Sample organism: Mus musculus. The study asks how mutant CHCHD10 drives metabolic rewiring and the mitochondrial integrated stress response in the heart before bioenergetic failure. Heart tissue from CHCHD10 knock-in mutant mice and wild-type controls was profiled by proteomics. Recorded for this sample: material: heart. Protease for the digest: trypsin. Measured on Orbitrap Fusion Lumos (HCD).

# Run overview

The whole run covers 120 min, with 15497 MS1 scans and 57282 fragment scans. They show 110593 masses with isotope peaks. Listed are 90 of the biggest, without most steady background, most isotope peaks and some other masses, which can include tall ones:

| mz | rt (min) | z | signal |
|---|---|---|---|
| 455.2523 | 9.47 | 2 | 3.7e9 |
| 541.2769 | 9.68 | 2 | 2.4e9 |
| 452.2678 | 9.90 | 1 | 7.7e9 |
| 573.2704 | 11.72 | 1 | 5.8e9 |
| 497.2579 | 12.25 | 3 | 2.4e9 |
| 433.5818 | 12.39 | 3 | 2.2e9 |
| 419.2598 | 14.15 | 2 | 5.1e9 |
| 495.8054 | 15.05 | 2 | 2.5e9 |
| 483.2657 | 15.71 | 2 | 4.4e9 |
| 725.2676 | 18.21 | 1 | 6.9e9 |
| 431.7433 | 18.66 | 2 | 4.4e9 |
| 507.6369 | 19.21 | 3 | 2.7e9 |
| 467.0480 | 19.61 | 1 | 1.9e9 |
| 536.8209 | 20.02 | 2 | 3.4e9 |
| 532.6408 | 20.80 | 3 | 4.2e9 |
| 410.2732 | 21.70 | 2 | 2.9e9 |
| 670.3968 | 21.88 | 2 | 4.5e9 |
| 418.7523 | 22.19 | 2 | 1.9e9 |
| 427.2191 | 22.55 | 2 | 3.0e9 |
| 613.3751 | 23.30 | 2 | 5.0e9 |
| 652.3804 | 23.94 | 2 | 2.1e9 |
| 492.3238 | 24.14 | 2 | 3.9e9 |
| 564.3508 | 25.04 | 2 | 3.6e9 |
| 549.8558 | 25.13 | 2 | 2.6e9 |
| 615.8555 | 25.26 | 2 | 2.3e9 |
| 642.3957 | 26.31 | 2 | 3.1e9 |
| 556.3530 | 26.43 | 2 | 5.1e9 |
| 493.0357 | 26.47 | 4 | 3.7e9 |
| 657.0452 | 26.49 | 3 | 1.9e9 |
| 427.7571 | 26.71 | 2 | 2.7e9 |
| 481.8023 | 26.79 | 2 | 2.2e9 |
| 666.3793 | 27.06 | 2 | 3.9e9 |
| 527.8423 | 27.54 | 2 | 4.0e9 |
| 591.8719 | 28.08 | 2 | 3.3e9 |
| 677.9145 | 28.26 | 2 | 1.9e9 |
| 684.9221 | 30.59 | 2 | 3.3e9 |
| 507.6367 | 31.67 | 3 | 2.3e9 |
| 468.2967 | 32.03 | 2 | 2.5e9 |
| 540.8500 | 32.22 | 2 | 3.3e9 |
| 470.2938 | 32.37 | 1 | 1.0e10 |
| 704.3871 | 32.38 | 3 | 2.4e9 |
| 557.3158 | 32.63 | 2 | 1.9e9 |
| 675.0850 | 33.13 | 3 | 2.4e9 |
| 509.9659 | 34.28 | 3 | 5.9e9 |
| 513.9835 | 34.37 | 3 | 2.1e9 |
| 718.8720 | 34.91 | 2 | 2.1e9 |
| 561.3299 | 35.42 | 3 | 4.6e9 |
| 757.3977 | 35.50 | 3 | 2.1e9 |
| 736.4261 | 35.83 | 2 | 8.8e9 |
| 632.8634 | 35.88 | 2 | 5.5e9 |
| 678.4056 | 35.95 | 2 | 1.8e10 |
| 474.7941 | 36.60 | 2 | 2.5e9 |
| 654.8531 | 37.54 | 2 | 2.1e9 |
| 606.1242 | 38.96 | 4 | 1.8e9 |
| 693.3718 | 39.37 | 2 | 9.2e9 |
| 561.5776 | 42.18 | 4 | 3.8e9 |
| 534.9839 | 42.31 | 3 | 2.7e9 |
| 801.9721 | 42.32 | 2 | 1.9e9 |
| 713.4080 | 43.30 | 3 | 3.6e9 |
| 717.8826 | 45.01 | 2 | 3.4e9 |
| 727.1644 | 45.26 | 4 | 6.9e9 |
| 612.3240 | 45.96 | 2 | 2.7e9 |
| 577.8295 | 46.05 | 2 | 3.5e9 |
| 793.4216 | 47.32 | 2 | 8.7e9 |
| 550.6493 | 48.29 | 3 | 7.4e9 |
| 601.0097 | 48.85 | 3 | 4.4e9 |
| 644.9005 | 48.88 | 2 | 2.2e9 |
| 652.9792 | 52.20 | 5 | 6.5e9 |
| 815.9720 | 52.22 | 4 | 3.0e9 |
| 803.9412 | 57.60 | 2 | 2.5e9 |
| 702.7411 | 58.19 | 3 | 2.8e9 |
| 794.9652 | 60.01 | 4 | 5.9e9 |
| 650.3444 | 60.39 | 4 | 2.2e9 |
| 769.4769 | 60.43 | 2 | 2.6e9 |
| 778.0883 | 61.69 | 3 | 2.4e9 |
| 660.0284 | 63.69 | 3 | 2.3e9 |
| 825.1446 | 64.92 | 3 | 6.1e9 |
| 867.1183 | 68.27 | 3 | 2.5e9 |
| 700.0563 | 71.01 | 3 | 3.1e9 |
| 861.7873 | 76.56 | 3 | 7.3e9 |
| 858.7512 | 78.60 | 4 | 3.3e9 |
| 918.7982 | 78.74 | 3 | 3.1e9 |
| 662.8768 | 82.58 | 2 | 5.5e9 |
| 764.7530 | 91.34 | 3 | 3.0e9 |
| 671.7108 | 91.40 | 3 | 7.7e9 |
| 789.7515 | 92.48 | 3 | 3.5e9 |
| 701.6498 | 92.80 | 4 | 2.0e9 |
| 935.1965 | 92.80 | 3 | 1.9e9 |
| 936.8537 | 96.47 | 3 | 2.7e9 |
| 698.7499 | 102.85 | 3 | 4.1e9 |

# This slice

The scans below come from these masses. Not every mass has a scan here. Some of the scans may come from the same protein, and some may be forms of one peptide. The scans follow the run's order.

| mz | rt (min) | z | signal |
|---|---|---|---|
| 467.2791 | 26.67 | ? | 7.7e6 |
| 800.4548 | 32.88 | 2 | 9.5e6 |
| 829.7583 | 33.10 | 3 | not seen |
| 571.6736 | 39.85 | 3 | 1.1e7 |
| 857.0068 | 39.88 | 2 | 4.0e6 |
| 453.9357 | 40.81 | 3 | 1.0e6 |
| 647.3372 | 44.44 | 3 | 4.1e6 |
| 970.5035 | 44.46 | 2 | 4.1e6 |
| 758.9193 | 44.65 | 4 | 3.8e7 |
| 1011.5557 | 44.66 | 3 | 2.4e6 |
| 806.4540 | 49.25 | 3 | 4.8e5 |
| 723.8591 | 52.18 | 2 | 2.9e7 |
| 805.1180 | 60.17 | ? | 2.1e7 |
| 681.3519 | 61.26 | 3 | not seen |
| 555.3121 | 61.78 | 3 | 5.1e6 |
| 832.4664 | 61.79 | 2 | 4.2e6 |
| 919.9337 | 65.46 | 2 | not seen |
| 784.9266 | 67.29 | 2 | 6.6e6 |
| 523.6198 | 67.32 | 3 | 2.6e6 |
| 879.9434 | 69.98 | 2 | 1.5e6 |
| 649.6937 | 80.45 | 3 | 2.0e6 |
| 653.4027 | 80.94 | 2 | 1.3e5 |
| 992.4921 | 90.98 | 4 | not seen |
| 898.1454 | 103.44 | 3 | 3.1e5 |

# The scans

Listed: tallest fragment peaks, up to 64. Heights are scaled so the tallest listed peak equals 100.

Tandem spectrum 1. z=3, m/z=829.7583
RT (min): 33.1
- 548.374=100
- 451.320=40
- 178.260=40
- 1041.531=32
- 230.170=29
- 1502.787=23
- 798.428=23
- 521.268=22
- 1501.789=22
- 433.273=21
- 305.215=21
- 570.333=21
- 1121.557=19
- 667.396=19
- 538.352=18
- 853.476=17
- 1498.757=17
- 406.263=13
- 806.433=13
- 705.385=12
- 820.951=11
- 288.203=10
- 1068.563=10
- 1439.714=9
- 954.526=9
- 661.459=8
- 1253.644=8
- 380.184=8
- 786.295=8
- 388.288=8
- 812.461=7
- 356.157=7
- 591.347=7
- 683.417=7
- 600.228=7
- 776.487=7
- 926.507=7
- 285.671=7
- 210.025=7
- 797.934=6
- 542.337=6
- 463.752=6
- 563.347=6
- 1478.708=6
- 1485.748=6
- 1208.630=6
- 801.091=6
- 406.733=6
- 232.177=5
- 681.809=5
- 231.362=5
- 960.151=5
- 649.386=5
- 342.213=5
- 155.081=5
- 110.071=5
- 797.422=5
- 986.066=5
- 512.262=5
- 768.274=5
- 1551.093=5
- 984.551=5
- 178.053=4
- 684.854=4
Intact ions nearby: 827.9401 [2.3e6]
Assigned peaks: y1 +K(tmtpro) 451.32, y2 +P 548.37, y3 +I 661.46, y4 +D 776.49, b1 +(tmtpro)-Q 433.27, b2 +H 570.33, b2 2+ 285.67, b3 +L 683.42, b3 2+ 342.21, b4 +E 812.46, b4 2+ 406.73, b5 +N 926.51, b5 2+ 463.75, b6 +D 1041.53, b6 2+ 521.27, b6-H2O 2+ 512.26, b7-NH3 1121.56, a2 542.34, internal PG 155.08, internal PGSN 356.16, internal PGSNED 600.23, H immonium 110.07, tag ion 305.22
Likeliest peptide: (tmtpro)-QHLENDPGSNEDADIPK(tmtpro) (99%)
Protein: Thioredoxin-like protein 1 (Txnl1, Q8CDN6)
Apparently also in the isolation window: (tmtpro)-TGQNTWESK(tmtpro)/2 at m/z 829.95, with y2 538.35, b3 591.35, y3 667.40, b4 705.39, b5 806.43, y4 853.48, y5 954.53, y6 1068.56, y8 1253.64

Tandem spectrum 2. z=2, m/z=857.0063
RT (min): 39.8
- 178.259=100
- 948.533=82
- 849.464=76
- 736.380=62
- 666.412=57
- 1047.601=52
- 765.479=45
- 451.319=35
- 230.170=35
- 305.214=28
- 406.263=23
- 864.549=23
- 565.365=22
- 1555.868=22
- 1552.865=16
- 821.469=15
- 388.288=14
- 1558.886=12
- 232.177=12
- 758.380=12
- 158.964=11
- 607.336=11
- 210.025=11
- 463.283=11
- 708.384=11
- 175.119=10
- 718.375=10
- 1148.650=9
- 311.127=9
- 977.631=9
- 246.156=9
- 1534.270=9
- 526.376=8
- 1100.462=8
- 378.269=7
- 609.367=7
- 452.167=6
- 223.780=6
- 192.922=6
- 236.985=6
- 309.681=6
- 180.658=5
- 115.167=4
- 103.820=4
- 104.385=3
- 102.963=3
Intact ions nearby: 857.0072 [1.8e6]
Assigned peaks: y1 +K(tmtpro) 451.32, y2 +N 565.37, y3 +T 666.41, y4 +V 765.48, y5 +V 864.55, y6 +I 977.63, b1 +(tmtpro)-T 406.26, b2 +G 463.28, b4 +GS 607.34, b5 +E 736.38, b6 +I 849.46, b7 +V 948.53, b8 +V 1047.60, b9 +T 1148.65, b5-H2O 718.38, a1 378.27, a5 708.38, a6 821.47, tag ion 305.21
Likeliest peptide: (tmtpro)-TGGSEIVVTNK(tmtpro) (99%)
Protein: E3 ubiquitin-protein ligase NEDD4 (Nedd4, P46935)

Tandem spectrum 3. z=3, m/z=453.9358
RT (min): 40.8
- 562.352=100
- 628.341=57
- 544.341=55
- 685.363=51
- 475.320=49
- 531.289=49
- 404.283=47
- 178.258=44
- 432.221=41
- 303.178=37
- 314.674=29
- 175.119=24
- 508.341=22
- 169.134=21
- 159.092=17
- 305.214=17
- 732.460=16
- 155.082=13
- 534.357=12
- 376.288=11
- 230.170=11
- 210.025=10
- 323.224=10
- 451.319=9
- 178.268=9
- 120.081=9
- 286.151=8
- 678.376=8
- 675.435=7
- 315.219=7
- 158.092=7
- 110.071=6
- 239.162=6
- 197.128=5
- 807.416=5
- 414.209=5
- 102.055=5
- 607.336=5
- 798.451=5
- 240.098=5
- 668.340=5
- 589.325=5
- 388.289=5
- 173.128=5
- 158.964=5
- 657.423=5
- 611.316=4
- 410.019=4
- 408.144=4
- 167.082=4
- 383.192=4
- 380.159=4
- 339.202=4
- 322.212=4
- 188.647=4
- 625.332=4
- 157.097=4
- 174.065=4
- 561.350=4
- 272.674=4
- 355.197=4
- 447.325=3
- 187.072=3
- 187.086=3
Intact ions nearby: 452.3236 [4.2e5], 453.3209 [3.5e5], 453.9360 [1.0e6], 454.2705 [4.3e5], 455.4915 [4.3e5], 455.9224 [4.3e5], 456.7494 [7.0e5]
Assigned peaks: y1 +R 175.12, y2 +Q 303.18, y3 +E 432.22, y4 +V 531.29, y5 +P 628.34, y5 2+ 314.67, y6 +G 685.36, y7 +L 798.45, b1 +(tmtpro)-V 404.28, b2 +A 475.32, b3 +S 562.35, b4 +L 675.44, b5 +G 732.46, y1-NH3 158.09, y2-NH3 286.15, y3-H2O 414.21, y5-NH3 611.32, y6-NH3 668.34, b3-H2O 544.34, b4-H2O 657.42, a1 376.29, a2 447.33, a3 534.36, internal GP 155.08, internal PV-CO 169.13, internal PV 197.13, internal SLGP 355.20, internal GPVE 383.19, E immonium 102.06, tag ion 305.21
Likeliest peptide: (tmtpro)-VASLGPVEQR (99%)
Protein: Protein arginine methyltransferase NDUFAF7, mitochondrial (Ndufaf7, Q9CWG8)

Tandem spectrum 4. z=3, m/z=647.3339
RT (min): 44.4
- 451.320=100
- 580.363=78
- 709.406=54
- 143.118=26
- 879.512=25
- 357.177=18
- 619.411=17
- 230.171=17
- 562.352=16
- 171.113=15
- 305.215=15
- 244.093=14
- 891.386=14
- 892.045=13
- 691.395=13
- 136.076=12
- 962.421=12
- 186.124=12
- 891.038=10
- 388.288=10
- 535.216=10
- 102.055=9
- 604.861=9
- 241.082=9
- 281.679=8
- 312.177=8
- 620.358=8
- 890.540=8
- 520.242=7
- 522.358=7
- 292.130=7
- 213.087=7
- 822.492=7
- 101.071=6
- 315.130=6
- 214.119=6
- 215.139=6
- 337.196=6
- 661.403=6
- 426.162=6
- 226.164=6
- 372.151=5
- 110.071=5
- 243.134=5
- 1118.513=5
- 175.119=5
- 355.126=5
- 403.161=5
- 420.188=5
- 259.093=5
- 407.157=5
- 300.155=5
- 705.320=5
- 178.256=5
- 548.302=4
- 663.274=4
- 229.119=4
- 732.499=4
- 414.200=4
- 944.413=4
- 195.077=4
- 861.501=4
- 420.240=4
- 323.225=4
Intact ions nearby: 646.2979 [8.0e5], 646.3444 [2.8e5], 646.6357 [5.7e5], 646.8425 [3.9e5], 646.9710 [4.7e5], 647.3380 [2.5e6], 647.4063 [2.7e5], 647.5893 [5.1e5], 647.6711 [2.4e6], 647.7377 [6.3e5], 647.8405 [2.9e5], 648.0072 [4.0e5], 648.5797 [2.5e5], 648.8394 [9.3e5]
Assigned peaks: y1 +K(tmtpro) 451.32, y1 2+ 226.16, y2 +E 580.36, y3 +E 709.41, y4 +L 822.49, y5 +G 879.51, b2 +ID 229.12, b3 +Q 357.18, b4 +Y 520.24, b6 +QG 705.32, b8 +AD 891.39, b9 +A 962.42, b11 +VG 1118.51, y2-H2O 562.35, y2-H2O 2+ 281.68, y3-H2O 691.40, y5-H2O 861.50, b9-H2O 944.41, internal AV-CO 143.12, internal AV 171.11, internal LE-CO 215.14, internal EE-H2O 241.08, internal LE 243.13, internal DQ 244.09, internal EE 259.09, internal QY 292.13, internal GLE 300.16, internal GADA 315.13, internal QGAD 372.15, internal DQY 407.16, internal QYQ 420.19, internal DQYQ 535.22, Q immonium 101.07, E immonium 102.06, Y immonium 136.08, tag ion 305.22
Likeliest peptide: IDQYQGADAVGLEEK(tmtpro) (99%)
Protein: Thioredoxin-like protein 1 (Txnl1, Q8CDN6)

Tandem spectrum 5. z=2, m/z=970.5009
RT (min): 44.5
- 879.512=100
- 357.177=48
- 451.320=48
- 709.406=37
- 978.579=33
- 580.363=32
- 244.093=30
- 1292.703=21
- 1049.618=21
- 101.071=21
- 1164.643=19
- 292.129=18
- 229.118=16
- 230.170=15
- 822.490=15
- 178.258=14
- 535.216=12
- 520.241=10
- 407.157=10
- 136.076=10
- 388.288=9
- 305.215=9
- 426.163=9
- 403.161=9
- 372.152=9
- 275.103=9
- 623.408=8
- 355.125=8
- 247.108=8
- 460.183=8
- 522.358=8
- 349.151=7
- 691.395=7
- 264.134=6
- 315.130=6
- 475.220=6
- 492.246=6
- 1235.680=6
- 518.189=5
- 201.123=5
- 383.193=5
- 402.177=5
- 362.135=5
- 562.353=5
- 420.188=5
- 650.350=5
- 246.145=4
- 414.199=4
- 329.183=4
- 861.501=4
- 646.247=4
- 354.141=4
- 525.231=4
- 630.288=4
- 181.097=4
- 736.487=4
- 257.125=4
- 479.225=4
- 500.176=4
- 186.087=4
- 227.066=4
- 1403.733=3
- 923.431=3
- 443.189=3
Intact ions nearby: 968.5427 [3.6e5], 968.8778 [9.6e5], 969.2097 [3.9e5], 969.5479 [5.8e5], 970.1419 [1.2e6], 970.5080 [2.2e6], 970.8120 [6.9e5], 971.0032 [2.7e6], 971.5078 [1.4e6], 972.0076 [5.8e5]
The same neutral mass as scan 4, at another charge and at about the same time. Shared peaks include scan 4's b2, b3, b4, y1, y2, y3, y4 and y5.
Assigned peaks: y1 +K(tmtpro) 451.32, y2 +E 580.36, y3 +E 709.41, y4 +L 822.49, y5 +G 879.51, y6 +V 978.58, y7 +A 1049.62, y8 +D 1164.64, y9 +A 1235.68, y10 +G 1292.70, b2 +ID 229.12, b3 +Q 357.18, b4 +Y 520.24, y2-H2O 562.35, y3-H2O 691.40, y5-H2O 861.50, y11-NH3 1403.73, b5-H2O 630.29, a2 201.12, a3 329.18, a4 492.25, internal QG 186.09, internal DQ 244.09, internal QGA 257.13, internal QY-CO 264.13, internal QY 292.13, internal GADA 315.13, internal YQG 349.15, internal QGAD 372.15, internal DQY 407.16, internal QYQ 420.19, internal DQYQ 535.22, Q immonium 101.07, Y immonium 136.08, tag ion 305.22
Likeliest peptide: IDQYQGADAVGLEEK(tmtpro) (99%)
Protein: Thioredoxin-like protein 1 (Txnl1, Q8CDN6)

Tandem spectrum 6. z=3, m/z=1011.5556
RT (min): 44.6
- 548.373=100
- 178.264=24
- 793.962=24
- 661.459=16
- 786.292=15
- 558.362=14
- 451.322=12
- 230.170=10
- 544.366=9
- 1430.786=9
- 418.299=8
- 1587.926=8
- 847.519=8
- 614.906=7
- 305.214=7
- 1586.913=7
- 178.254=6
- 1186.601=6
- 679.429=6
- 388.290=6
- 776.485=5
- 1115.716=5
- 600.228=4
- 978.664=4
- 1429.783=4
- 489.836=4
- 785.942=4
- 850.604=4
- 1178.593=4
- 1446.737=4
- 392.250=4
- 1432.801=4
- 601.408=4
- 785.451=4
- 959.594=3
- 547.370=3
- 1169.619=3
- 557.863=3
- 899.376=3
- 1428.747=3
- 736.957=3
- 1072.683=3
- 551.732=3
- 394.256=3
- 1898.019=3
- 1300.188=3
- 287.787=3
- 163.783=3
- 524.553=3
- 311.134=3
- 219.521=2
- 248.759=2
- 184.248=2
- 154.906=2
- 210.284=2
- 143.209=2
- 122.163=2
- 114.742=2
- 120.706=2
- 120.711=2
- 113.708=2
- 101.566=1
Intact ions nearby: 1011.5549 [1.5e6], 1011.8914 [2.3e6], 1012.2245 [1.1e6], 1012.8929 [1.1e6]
Relative to scan 1, the neutral mass is about 545.39 Da heavier. Shared peaks include that scan's y1, y2, y3 and y4. Moved by the same mass, divided by the ion's charge: scan 1's b1 to 978.66 (b3 here), b2 to 1115.72 (b4 here), b2 2+ to 558.36 (b4 2+ here), b3 2+ to 614.91 (b5 2+ here), b4 2+ to 679.43 (b6 2+ here).
Assigned peaks: y1 +K(tmtpro) 451.32, y2 +P 548.37, y3 +I 661.46, y4 +D 776.49, y5 +A 847.52, y11 1446.74, b1 +(tmtpro)-I 418.30, b2 +K(tmtpro) 850.60, b3 +Q 978.66, b3 2+ 489.84, b4 +H 1115.72, b4 2+ 558.36, b5 2+ +L 614.91, b6 2+ +E 679.43, b8 +ND 1586.91, b8 2+ 793.96, b16 2+ 1186.60, y11-H2O 1428.75, b8-NH3 2+ 785.45, internal PGSNED 600.23, tag ion 305.21, b8 iso1 1587.93
Likeliest peptide: (tmtpro)-IK(tmtpro)QHLENDPGSNEDADIPK(tmtpro) (99%)
Protein: Thioredoxin-like protein 1 (Txnl1, Q8CDN6)

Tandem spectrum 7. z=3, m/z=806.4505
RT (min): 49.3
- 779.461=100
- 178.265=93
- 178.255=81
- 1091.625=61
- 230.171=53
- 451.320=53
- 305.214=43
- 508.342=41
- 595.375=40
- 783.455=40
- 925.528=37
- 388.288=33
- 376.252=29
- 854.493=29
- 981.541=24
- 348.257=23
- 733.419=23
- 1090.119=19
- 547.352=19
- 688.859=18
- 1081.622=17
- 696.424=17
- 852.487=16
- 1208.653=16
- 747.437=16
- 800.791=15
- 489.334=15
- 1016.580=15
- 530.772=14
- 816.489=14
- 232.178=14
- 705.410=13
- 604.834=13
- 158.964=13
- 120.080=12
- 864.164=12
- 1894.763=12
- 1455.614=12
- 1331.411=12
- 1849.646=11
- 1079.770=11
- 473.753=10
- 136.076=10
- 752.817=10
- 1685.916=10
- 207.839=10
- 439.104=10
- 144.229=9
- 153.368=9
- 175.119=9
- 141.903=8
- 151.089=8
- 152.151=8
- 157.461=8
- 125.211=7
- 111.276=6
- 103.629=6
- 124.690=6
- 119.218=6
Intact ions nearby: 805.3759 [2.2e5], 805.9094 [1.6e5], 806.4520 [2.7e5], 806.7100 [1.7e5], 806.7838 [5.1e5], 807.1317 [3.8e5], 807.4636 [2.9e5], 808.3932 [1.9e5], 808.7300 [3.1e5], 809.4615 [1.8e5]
Assigned peaks: y1 +K(tmtpro) 451.32, y2 +G 508.34, y3 +S 595.38, y4 +T 696.42, y5 +S 783.46, y6 +A 854.49, y7 +A 925.53, y9 +GV 1081.62, b2 +NK(tmtpro) 547.35, b4 +GE 733.42, b6 +FT 981.54, b8 +NL 1208.65, b8 2+ 604.83, b10-NH3 2+ 688.86, F immonium 120.08, tag ion 305.21
Likeliest peptide: NK(tmtpro)GEFTNLQGVAASTSGK(tmtpro) (99%)
Protein: Tripartite motif-containing protein 2 (Trim2, Q9ESN6)

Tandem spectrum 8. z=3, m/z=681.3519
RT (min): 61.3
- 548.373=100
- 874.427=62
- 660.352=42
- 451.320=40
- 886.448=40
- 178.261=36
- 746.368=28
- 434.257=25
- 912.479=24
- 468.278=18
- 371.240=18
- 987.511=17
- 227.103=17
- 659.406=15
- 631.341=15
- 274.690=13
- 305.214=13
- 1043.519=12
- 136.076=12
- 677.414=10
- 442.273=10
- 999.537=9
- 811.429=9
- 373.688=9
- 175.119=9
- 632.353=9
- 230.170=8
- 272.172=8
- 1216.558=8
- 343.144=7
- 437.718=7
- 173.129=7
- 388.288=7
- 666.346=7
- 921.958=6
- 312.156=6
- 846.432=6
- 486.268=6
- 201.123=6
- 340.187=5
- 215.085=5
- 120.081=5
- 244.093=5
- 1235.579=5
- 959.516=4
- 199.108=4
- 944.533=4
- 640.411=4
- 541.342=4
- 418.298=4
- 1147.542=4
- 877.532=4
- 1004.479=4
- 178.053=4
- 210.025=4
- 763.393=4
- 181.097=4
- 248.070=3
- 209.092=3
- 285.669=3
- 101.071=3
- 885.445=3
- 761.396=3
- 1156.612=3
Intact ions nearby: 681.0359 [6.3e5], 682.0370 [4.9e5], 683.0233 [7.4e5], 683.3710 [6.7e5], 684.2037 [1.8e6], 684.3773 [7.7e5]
Assigned peaks: y1 +R 175.12, y2 +P 272.17, y3 +V 371.24, y4 +D 486.27, y7 +EPV 811.43, y8 +T 912.48, y9 +M 1043.52, y10 +I 1156.61, b1 +(tmtpro)-E 434.26, b3 +PE 660.35, b5 +PE 886.45, b6 +I 999.54, a3 632.35, internal PVD 312.16, internal PEI 340.19, tag ion 305.21
Likeliest peptide: (tmtpro)-EPEPEIMTEPVDVPR (99%)
Protein: Ankyrin repeat domain-containing protein 1 (Ankrd1, Q9CR42)

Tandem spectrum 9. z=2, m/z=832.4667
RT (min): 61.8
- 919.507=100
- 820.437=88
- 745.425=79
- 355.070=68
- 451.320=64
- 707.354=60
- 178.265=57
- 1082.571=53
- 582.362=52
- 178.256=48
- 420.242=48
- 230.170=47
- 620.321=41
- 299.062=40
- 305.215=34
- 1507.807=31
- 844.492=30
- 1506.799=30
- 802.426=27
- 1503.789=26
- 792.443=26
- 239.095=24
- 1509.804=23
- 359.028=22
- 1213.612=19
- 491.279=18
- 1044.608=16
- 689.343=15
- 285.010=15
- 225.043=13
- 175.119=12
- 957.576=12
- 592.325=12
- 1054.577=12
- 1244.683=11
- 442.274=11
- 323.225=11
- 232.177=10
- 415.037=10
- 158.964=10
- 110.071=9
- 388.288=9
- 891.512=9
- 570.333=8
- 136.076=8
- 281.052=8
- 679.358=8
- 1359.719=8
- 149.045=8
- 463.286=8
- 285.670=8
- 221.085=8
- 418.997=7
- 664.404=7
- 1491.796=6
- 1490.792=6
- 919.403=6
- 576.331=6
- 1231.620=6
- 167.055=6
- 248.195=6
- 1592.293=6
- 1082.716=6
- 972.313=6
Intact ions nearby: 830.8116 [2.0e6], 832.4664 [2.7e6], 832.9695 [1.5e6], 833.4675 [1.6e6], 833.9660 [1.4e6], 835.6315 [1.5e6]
Assigned peaks: y1 +K(tmtpro) 451.32, y2 +M 582.36, y3 +Y 745.43, y4 +V 844.49, y5 +L 957.58, y6 +S 1044.61, y8 +AE 1244.68, b1 +(tmtpro)-D 420.24, b2 +A 491.28, b3 +E 620.32, b4 +S 707.35, b5 +L 820.44, b6 +V 919.51, b7 +Y 1082.57, b8 +M 1213.61, b4-H2O 689.34, b5-H2O 802.43, a2 463.29, a3 592.33, a4 679.36, a5 792.44, a6 891.51, a7 1054.58, Y immonium 136.08, tag ion 305.22
Likeliest peptide: (tmtpro)-DAESLVYMK(tmtpro) (99%)
Protein: Protein arginine methyltransferase NDUFAF7, mitochondrial (Ndufaf7, Q9CWG8)

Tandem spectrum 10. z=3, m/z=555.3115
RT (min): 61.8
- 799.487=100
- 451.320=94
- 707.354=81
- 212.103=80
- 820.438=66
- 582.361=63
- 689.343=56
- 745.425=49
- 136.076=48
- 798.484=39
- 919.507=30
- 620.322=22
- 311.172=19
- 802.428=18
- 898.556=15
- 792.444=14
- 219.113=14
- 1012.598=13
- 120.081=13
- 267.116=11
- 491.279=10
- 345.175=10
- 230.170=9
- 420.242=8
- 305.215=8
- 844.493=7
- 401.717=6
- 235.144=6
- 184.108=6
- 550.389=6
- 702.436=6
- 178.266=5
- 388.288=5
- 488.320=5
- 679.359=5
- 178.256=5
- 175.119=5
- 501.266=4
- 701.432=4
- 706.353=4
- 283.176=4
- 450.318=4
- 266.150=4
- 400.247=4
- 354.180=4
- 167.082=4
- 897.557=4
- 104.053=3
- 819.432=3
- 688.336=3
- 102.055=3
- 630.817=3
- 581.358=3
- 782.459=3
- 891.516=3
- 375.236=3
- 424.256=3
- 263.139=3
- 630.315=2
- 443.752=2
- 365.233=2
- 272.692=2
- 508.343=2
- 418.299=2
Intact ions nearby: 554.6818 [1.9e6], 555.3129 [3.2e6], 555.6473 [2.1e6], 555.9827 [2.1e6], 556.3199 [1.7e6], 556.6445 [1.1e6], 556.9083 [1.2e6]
Same neutral mass as scan 9, at another charge and at about the same time. The peaks in common include scan 9's b3, b4, b5, b6, y1, y2, y3 and y4.
Assigned peaks: y1 +K(tmtpro) 451.32, y2 +M 582.36, y3 +Y 745.43, y4 +V 844.49, b1 +(tmtpro)-D 420.24, b2 +A 491.28, b3 +E 620.32, b4 +S 707.35, b5 +L 820.44, b6 +V 919.51, b4-H2O 689.34, b5-H2O 802.43, a4 679.36, a5 792.44, a6 891.52, internal VY-CO 235.14, internal VY 263.14, E immonium 102.06, M immonium 104.05, Y immonium 136.08, tag ion 305.22
Likeliest peptide: (tmtpro)-DAESLVYMK(tmtpro) (99%)
Protein: Protein arginine methyltransferase NDUFAF7, mitochondrial (Ndufaf7, Q9CWG8)

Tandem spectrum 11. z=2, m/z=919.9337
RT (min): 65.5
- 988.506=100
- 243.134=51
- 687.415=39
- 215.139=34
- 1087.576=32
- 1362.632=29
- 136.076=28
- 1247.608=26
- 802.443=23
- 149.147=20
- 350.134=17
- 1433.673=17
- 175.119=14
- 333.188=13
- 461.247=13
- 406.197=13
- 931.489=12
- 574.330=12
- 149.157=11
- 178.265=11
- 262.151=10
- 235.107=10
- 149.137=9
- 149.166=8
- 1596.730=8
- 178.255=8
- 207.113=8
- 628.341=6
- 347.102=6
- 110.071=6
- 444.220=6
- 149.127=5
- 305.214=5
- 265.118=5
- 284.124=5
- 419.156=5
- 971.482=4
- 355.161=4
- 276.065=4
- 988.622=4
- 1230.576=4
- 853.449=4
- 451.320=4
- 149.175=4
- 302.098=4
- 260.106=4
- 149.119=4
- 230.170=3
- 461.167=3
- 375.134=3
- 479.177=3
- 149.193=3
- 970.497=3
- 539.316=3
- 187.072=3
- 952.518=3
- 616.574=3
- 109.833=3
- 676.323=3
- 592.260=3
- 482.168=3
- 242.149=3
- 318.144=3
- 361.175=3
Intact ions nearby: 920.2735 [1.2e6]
Assigned peaks: y1 +R 175.12, y2 +S 262.15, y3 +A 333.19, y4 +Q 461.25, y5 +L 574.33, y6 +L 687.42, y7 +D 802.44, y8 +E 931.49, y9 +G 988.51, y10 +V 1087.58, y11 +C(cam) 1247.61, y12 +D 1362.63, y13 +A 1433.67, y14 +Y 1596.73, b2 +IE 243.13, b3 +Y 406.20, b5 +AD 592.26, y4-NH3 444.22, y9-H2O 970.50, y9-NH3 971.48, y11-NH3 1230.58, a2 215.14, internal AD 187.07, internal YA-CO 207.11, internal YA 235.11, internal LQ 242.15, internal C(cam)V 260.11, internal DC(cam) 276.07, internal GED 302.10, internal ADC(cam) 347.10, internal YAD 350.13, internal DC(cam)V 375.13, internal EYAD 479.18, Y immonium 136.08
Likeliest peptide: IEYADC(cam)VGEDLLQASR (99%)
Protein: Ribosome-releasing factor 2, mitochondrial (Gfm2, Q8R2Q4)

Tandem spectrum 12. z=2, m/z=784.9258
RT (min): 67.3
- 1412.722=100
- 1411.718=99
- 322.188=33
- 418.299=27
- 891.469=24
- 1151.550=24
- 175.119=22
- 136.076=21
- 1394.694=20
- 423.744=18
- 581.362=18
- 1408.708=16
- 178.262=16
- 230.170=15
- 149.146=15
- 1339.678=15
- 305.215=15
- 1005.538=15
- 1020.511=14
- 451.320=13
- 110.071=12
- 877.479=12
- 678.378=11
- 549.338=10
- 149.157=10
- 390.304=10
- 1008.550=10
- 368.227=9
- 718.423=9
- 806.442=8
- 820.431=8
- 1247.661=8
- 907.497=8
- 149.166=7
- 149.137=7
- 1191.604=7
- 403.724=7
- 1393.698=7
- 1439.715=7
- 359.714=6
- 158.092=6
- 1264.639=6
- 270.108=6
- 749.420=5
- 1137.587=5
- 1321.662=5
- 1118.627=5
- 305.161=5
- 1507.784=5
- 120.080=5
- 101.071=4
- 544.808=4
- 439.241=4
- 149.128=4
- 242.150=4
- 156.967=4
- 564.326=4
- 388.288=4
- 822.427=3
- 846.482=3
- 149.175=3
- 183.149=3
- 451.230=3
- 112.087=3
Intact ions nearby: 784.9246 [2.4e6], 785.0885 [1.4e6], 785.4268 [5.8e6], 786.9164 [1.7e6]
Assigned peaks: y1 +R 175.12, y2 +F 322.19, y3 +E 451.23, y7 820.43, y8 +A 891.47, y9 +E 1020.51, y10 +M 1151.55, b1 +(tmtpro)-L 418.30, b2 +M 549.34, b3 +E 678.38, b4 +A 749.42, b5 +G 806.44, b6 +A 877.48, b7 +Q 1005.54, b8 +I 1118.63, b9 +E 1247.66, y1-NH3 158.09, y2-NH3 305.16, a1 390.30, Q immonium 101.07, R-NH3 immonium 112.09, F immonium 120.08, tag ion 305.22
Likeliest peptide: (tmtpro)-LMEAGAQIEFR (99%)
Protein: Ankyrin repeat domain-containing protein 1 (Ankrd1, Q9CR42)

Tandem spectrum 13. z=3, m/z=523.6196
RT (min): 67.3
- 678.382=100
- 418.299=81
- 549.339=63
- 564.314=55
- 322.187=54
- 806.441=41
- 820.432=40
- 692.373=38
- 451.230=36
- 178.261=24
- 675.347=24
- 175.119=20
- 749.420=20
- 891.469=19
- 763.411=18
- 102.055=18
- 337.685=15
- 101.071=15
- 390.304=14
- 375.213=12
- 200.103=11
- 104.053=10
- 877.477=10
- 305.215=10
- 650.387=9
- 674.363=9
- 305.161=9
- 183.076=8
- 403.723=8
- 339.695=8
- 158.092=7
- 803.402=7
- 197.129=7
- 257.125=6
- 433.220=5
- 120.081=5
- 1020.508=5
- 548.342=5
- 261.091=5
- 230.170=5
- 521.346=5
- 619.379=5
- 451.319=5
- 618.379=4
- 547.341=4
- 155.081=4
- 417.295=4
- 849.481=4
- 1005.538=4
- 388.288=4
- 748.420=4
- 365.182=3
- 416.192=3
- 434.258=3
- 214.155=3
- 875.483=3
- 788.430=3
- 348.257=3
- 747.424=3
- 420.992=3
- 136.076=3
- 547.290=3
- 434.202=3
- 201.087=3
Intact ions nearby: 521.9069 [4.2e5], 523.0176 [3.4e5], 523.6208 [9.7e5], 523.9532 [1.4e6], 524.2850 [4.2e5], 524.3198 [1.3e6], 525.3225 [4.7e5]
Same neutral mass as scan 12, at another charge and at about the same time. Recurring here: scan 12's b6, b7, y1, y2, y3, y7, y8 and y9.
Assigned peaks: y1 +R 175.12, y2 +F 322.19, y3 +E 451.23, y4 +I 564.31, y5 +Q 692.37, y6 +A 763.41, y7 +G 820.43, y8 +A 891.47, y9 +E 1020.51, b1 +(tmtpro)-L 418.30, b2 +M 549.34, b3 +E 678.38, b4 +A 749.42, b5 +G 806.44, b6 +A 877.48, b7 +Q 1005.54, y1-NH3 158.09, y2-NH3 305.16, y3-H2O 433.22, y3-NH3 434.20, y4-NH3 547.29, y5-H2O 674.36, y5-NH3 675.35, y5-H2O 2+ 337.69, y7-NH3 803.40, b5-H2O 788.43, a1 390.30, a2 521.35, a3 650.39, a6 849.48, internal EA-H2O 183.08, internal AQ 200.10, internal EA 201.09, internal GAQ 257.13, internal ME 261.09, Q immonium 101.07, E immonium 102.06, M immonium 104.05, F immonium 120.08, tag ion 305.22
Likeliest peptide: (tmtpro)-LMEAGAQIEFR (99%)
Protein: Ankyrin repeat domain-containing protein 1 (Ankrd1, Q9CR42)

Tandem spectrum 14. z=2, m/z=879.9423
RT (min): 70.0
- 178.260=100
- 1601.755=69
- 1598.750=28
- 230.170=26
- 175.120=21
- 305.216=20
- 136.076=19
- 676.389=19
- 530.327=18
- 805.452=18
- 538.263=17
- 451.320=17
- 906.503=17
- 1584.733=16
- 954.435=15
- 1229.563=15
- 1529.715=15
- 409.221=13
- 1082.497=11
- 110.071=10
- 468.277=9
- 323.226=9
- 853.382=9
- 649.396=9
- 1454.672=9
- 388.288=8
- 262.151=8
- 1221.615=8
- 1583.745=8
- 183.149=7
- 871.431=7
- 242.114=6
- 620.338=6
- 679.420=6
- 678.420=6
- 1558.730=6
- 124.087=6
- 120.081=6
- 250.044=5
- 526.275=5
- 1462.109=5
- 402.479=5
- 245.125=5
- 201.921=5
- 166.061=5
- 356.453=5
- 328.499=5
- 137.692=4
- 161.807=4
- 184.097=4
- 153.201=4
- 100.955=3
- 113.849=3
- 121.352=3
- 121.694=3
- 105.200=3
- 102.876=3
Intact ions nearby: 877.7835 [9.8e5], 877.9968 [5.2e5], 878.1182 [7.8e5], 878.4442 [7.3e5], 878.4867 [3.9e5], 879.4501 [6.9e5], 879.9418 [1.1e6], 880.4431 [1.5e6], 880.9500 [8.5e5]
Assigned peaks: y1 +R 175.12, y2 +S 262.15, y3 +F 409.22, y4 +E 538.26, y6 +WE 853.38, y7 +T 954.44, y8 +Q 1082.50, y9 +F 1229.56, b2 +(tmtpro)-PQ 530.33, b4 +FQ 805.45, b5 +T 906.50, b7 +WE 1221.62, y2-NH3 245.13, a3 649.40, p-NH3 2+ 871.43, F immonium 120.08, tag ion 305.22
Likeliest peptide: (tmtpro)-PQFQTWEEFSR (99%)
Protein: Signal recognition particle 9 kDa protein (Srp9, P49962)

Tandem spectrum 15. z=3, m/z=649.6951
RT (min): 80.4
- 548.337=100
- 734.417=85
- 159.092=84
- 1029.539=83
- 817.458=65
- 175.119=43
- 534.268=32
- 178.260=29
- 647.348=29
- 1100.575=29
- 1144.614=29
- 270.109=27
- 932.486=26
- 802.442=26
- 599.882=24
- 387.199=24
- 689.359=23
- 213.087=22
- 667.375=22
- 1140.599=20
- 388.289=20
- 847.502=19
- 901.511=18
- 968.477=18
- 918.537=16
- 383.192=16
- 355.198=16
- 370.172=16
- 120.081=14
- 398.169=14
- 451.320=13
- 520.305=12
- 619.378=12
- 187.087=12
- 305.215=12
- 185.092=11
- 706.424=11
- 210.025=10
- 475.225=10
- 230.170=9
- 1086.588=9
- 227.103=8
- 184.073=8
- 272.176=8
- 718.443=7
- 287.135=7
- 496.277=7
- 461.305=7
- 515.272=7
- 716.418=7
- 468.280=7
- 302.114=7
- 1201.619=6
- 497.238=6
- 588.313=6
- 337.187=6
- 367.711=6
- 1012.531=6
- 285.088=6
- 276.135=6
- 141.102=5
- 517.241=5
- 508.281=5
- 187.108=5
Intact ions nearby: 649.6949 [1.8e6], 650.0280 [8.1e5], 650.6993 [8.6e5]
Assigned peaks: y1 +R 175.12, y3 +PD 387.20, y4 +F 534.27, y5 +I 647.35, y7 +GL 817.46, y8 +D 932.49, y9 +P 1029.54, y9 2+ 515.27, y10 +A 1100.58, b2 +DK(tmtpro) 548.34, b3 +W 734.42, b3 2+ 367.71, b4 +L 847.50, b5 +A 918.54, y3-NH3 370.17, y4-NH3 517.24, b5-NH3 901.51, a3 706.42, internal PD-CO 185.09, internal PD 213.09, internal PDG 270.11, internal PDGL 383.19, internal PDGLI 496.28, F immonium 120.08, W immonium 159.09, tag ion 305.22
Likeliest peptide: DK(tmtpro)WLAPDGLIFPDR (99%)
Protein: Protein arginine N-methyltransferase 1 (Prmt1, Q9JIF0)

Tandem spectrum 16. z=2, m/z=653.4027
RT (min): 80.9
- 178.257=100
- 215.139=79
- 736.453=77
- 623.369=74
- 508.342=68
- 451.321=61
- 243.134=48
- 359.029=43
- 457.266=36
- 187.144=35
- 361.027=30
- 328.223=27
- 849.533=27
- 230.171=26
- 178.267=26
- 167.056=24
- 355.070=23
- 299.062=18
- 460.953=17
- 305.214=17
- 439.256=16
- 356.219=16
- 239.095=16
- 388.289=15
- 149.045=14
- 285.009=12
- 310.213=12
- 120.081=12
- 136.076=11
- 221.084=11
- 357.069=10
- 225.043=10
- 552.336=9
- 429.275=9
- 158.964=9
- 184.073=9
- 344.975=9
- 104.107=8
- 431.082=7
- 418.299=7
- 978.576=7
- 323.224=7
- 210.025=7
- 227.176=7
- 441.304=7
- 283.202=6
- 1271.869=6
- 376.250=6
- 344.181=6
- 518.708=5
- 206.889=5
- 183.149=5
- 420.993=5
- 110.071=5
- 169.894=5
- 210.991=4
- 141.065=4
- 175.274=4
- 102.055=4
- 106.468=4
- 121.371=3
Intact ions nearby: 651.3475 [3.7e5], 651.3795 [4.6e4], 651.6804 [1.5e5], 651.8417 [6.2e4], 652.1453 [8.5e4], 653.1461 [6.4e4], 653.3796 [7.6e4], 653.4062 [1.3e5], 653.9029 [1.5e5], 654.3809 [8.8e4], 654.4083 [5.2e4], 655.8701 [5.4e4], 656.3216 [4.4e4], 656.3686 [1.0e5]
Assigned peaks: y1 +K(tmtpro) 451.32, y2 +G 508.34, y3 +D 623.37, y4 +L 736.45, y5 +I 849.53, y6 +E 978.58, b2 +TL 215.14, b3 +L 328.22, b4 +E 457.27, b3-H2O 310.21, b4-H2O 439.26, b5-H2O 552.34, a2 187.14, internal LL 227.18, internal LE 243.13, internal LLE 356.22, E immonium 102.06, tag ion 305.21
Likeliest peptide: TLLEILDGK(tmtpro) (99%)
Protein: Homer protein homolog 1 (Homer1, Q9Z2Y3)

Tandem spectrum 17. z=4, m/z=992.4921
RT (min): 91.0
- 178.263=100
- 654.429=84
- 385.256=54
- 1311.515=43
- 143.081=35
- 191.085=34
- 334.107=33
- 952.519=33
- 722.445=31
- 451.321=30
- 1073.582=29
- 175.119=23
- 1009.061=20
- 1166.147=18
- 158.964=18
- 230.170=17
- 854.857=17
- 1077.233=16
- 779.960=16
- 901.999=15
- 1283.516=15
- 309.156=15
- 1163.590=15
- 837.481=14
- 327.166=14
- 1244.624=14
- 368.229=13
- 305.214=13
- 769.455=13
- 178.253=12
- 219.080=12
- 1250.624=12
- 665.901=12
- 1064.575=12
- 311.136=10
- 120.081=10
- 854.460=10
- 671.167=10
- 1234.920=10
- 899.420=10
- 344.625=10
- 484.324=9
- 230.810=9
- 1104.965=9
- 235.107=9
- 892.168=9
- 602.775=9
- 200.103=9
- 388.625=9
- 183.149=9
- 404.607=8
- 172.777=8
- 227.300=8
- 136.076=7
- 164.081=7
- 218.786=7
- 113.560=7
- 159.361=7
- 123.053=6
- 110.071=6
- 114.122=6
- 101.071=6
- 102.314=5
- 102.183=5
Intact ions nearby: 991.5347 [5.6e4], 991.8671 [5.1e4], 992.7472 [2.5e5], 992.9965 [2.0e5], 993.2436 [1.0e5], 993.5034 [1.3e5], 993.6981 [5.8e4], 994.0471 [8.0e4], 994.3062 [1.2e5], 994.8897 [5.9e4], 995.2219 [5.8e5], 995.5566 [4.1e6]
Assigned peaks: y1 +R 175.12, y3 +PL 385.26, y4 +V 484.32, y6 +GI 654.43, y7 +D 769.46, y9 2+ +K(tmtpro)E 665.90, y10 2+ +I 722.45, y11 2+ +D 779.96, y12 2+ +D 837.48, y13 2+ +E 902.00, y14 2+ +T 952.52, y15 2+ +L 1009.06, y16 2+ +E 1073.58, b2 +SM 219.08, b3 +D 334.11, b11 1311.52, b15 2+ 854.86, y3-NH3 368.23, y16-H2O 2+ 1064.58, a2 191.09, a11 1283.52, internal QA 200.10, internal PTQ-H2O 309.16, internal PTQ 327.17, Q immonium 101.07, F immonium 120.08, tag ion 305.21
Likeliest peptide: SMDFEEAERSEPTQALELTEDDIK(tmtpro)EDGIVPLR (99%)
Protein: Thioredoxin-like protein 1 (Txnl1, Q8CDN6)

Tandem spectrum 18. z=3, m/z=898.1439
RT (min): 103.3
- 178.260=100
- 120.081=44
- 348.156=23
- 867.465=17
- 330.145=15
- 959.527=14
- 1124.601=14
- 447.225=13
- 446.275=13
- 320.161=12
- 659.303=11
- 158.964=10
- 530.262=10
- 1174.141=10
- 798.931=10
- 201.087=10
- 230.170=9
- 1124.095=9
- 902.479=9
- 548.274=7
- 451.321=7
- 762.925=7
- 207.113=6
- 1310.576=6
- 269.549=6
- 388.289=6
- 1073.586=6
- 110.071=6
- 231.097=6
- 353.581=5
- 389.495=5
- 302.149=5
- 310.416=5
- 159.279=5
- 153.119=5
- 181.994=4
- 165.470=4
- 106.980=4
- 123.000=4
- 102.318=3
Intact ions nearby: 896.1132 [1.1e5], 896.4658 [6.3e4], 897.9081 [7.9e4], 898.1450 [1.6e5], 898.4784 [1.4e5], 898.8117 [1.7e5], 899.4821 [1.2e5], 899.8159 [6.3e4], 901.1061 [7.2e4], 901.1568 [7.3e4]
Assigned peaks: y4 446.28, y14 2+ 902.48, b2 +(ac)-AS 201.09, b3 +F 348.16, b4 +V 447.23, b5 +T 548.27, b18 2+ 1124.10, b3-H2O 330.15, b5-H2O 530.26, b6-H2O 659.30, a3 320.16, H immonium 110.07, F immonium 120.08, b18 2+ iso1 1124.60
Likeliest peptide: (ac)-ASFVTEVLAHSGSLEK(tmtpro)EDLGTR (90%)
Protein: Centromere/kinetochore protein zw10 homolog (Zw10, O54692)

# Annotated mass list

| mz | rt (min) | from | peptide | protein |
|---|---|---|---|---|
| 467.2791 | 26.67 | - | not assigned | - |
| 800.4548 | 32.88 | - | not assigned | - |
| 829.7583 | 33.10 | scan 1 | (tmtpro)-QHLENDPGSNEDADIPK(tmtpro) | Txnl1 |
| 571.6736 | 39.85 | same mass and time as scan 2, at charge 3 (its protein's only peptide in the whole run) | (tmtpro)-TGGSEIVVTNK(tmtpro) | Nedd4 (rests on one peptide) |
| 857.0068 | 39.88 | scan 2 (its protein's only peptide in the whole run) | (tmtpro)-TGGSEIVVTNK(tmtpro) | Nedd4 (rests on one peptide) |
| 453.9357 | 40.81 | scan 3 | (tmtpro)-VASLGPVEQR | Ndufaf7 |
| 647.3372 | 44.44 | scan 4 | IDQYQGADAVGLEEK(tmtpro) | Txnl1 |
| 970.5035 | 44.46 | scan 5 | IDQYQGADAVGLEEK(tmtpro) | Txnl1 |
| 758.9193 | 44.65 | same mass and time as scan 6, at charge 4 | (tmtpro)-IK(tmtpro)QHLENDPGSNEDADIPK(tmtpro) | Txnl1 |
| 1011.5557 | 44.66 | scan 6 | (tmtpro)-IK(tmtpro)QHLENDPGSNEDADIPK(tmtpro) | Txnl1 |
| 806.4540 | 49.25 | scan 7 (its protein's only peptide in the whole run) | NK(tmtpro)GEFTNLQGVAASTSGK(tmtpro) | Trim2 (rests on one peptide) |
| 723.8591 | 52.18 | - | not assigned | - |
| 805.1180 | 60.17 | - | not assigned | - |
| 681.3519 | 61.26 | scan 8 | (tmtpro)-EPEPEIMTEPVDVPR | Ankrd1 |
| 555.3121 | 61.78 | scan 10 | (tmtpro)-DAESLVYMK(tmtpro) | Ndufaf7 |
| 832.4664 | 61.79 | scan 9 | (tmtpro)-DAESLVYMK(tmtpro) | Ndufaf7 |
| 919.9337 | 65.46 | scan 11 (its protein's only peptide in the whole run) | IEYADC(cam)VGEDLLQASR | Gfm2 (rests on one peptide) |
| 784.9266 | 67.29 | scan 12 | (tmtpro)-LMEAGAQIEFR | Ankrd1 |
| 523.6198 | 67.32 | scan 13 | (tmtpro)-LMEAGAQIEFR | Ankrd1 |
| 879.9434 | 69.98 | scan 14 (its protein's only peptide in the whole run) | (tmtpro)-PQFQTWEEFSR | Srp9 (rests on one peptide) |
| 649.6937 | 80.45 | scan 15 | DK(tmtpro)WLAPDGLIFPDR | Prmt1 |
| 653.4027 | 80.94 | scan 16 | TLLEILDGK(tmtpro) | Homer1 |
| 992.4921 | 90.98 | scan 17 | SMDFEEAERSEPTQALELTEDDIK(tmtpro)EDGIVPLR | Txnl1 |
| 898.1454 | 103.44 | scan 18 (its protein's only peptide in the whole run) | (ac)-ASFVTEVLAHSGSLEK(tmtpro)EDLGTR | Zw10 (rests on one peptide) |

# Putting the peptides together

- Scans 1, 4, 5, 6 and 17: 4 peptides of Thioredoxin-like protein 1 (Txnl1, Q8CDN6). These scans cover residues 88-121 and 203-234 of its 289 residues.
- Scans 3, 9 and 10: 2 peptides of Protein arginine methyltransferase NDUFAF7, mitochondrial (Ndufaf7, Q9CWG8). These scans cover residues 174-182 and 343-352 of its 436 residues.
- Scans 8, 12 and 13: 2 peptides of Ankyrin repeat domain-containing protein 1 (Ankrd1, Q9CR42). These scans cover residues 109-123 and 172-182 of its 319 residues.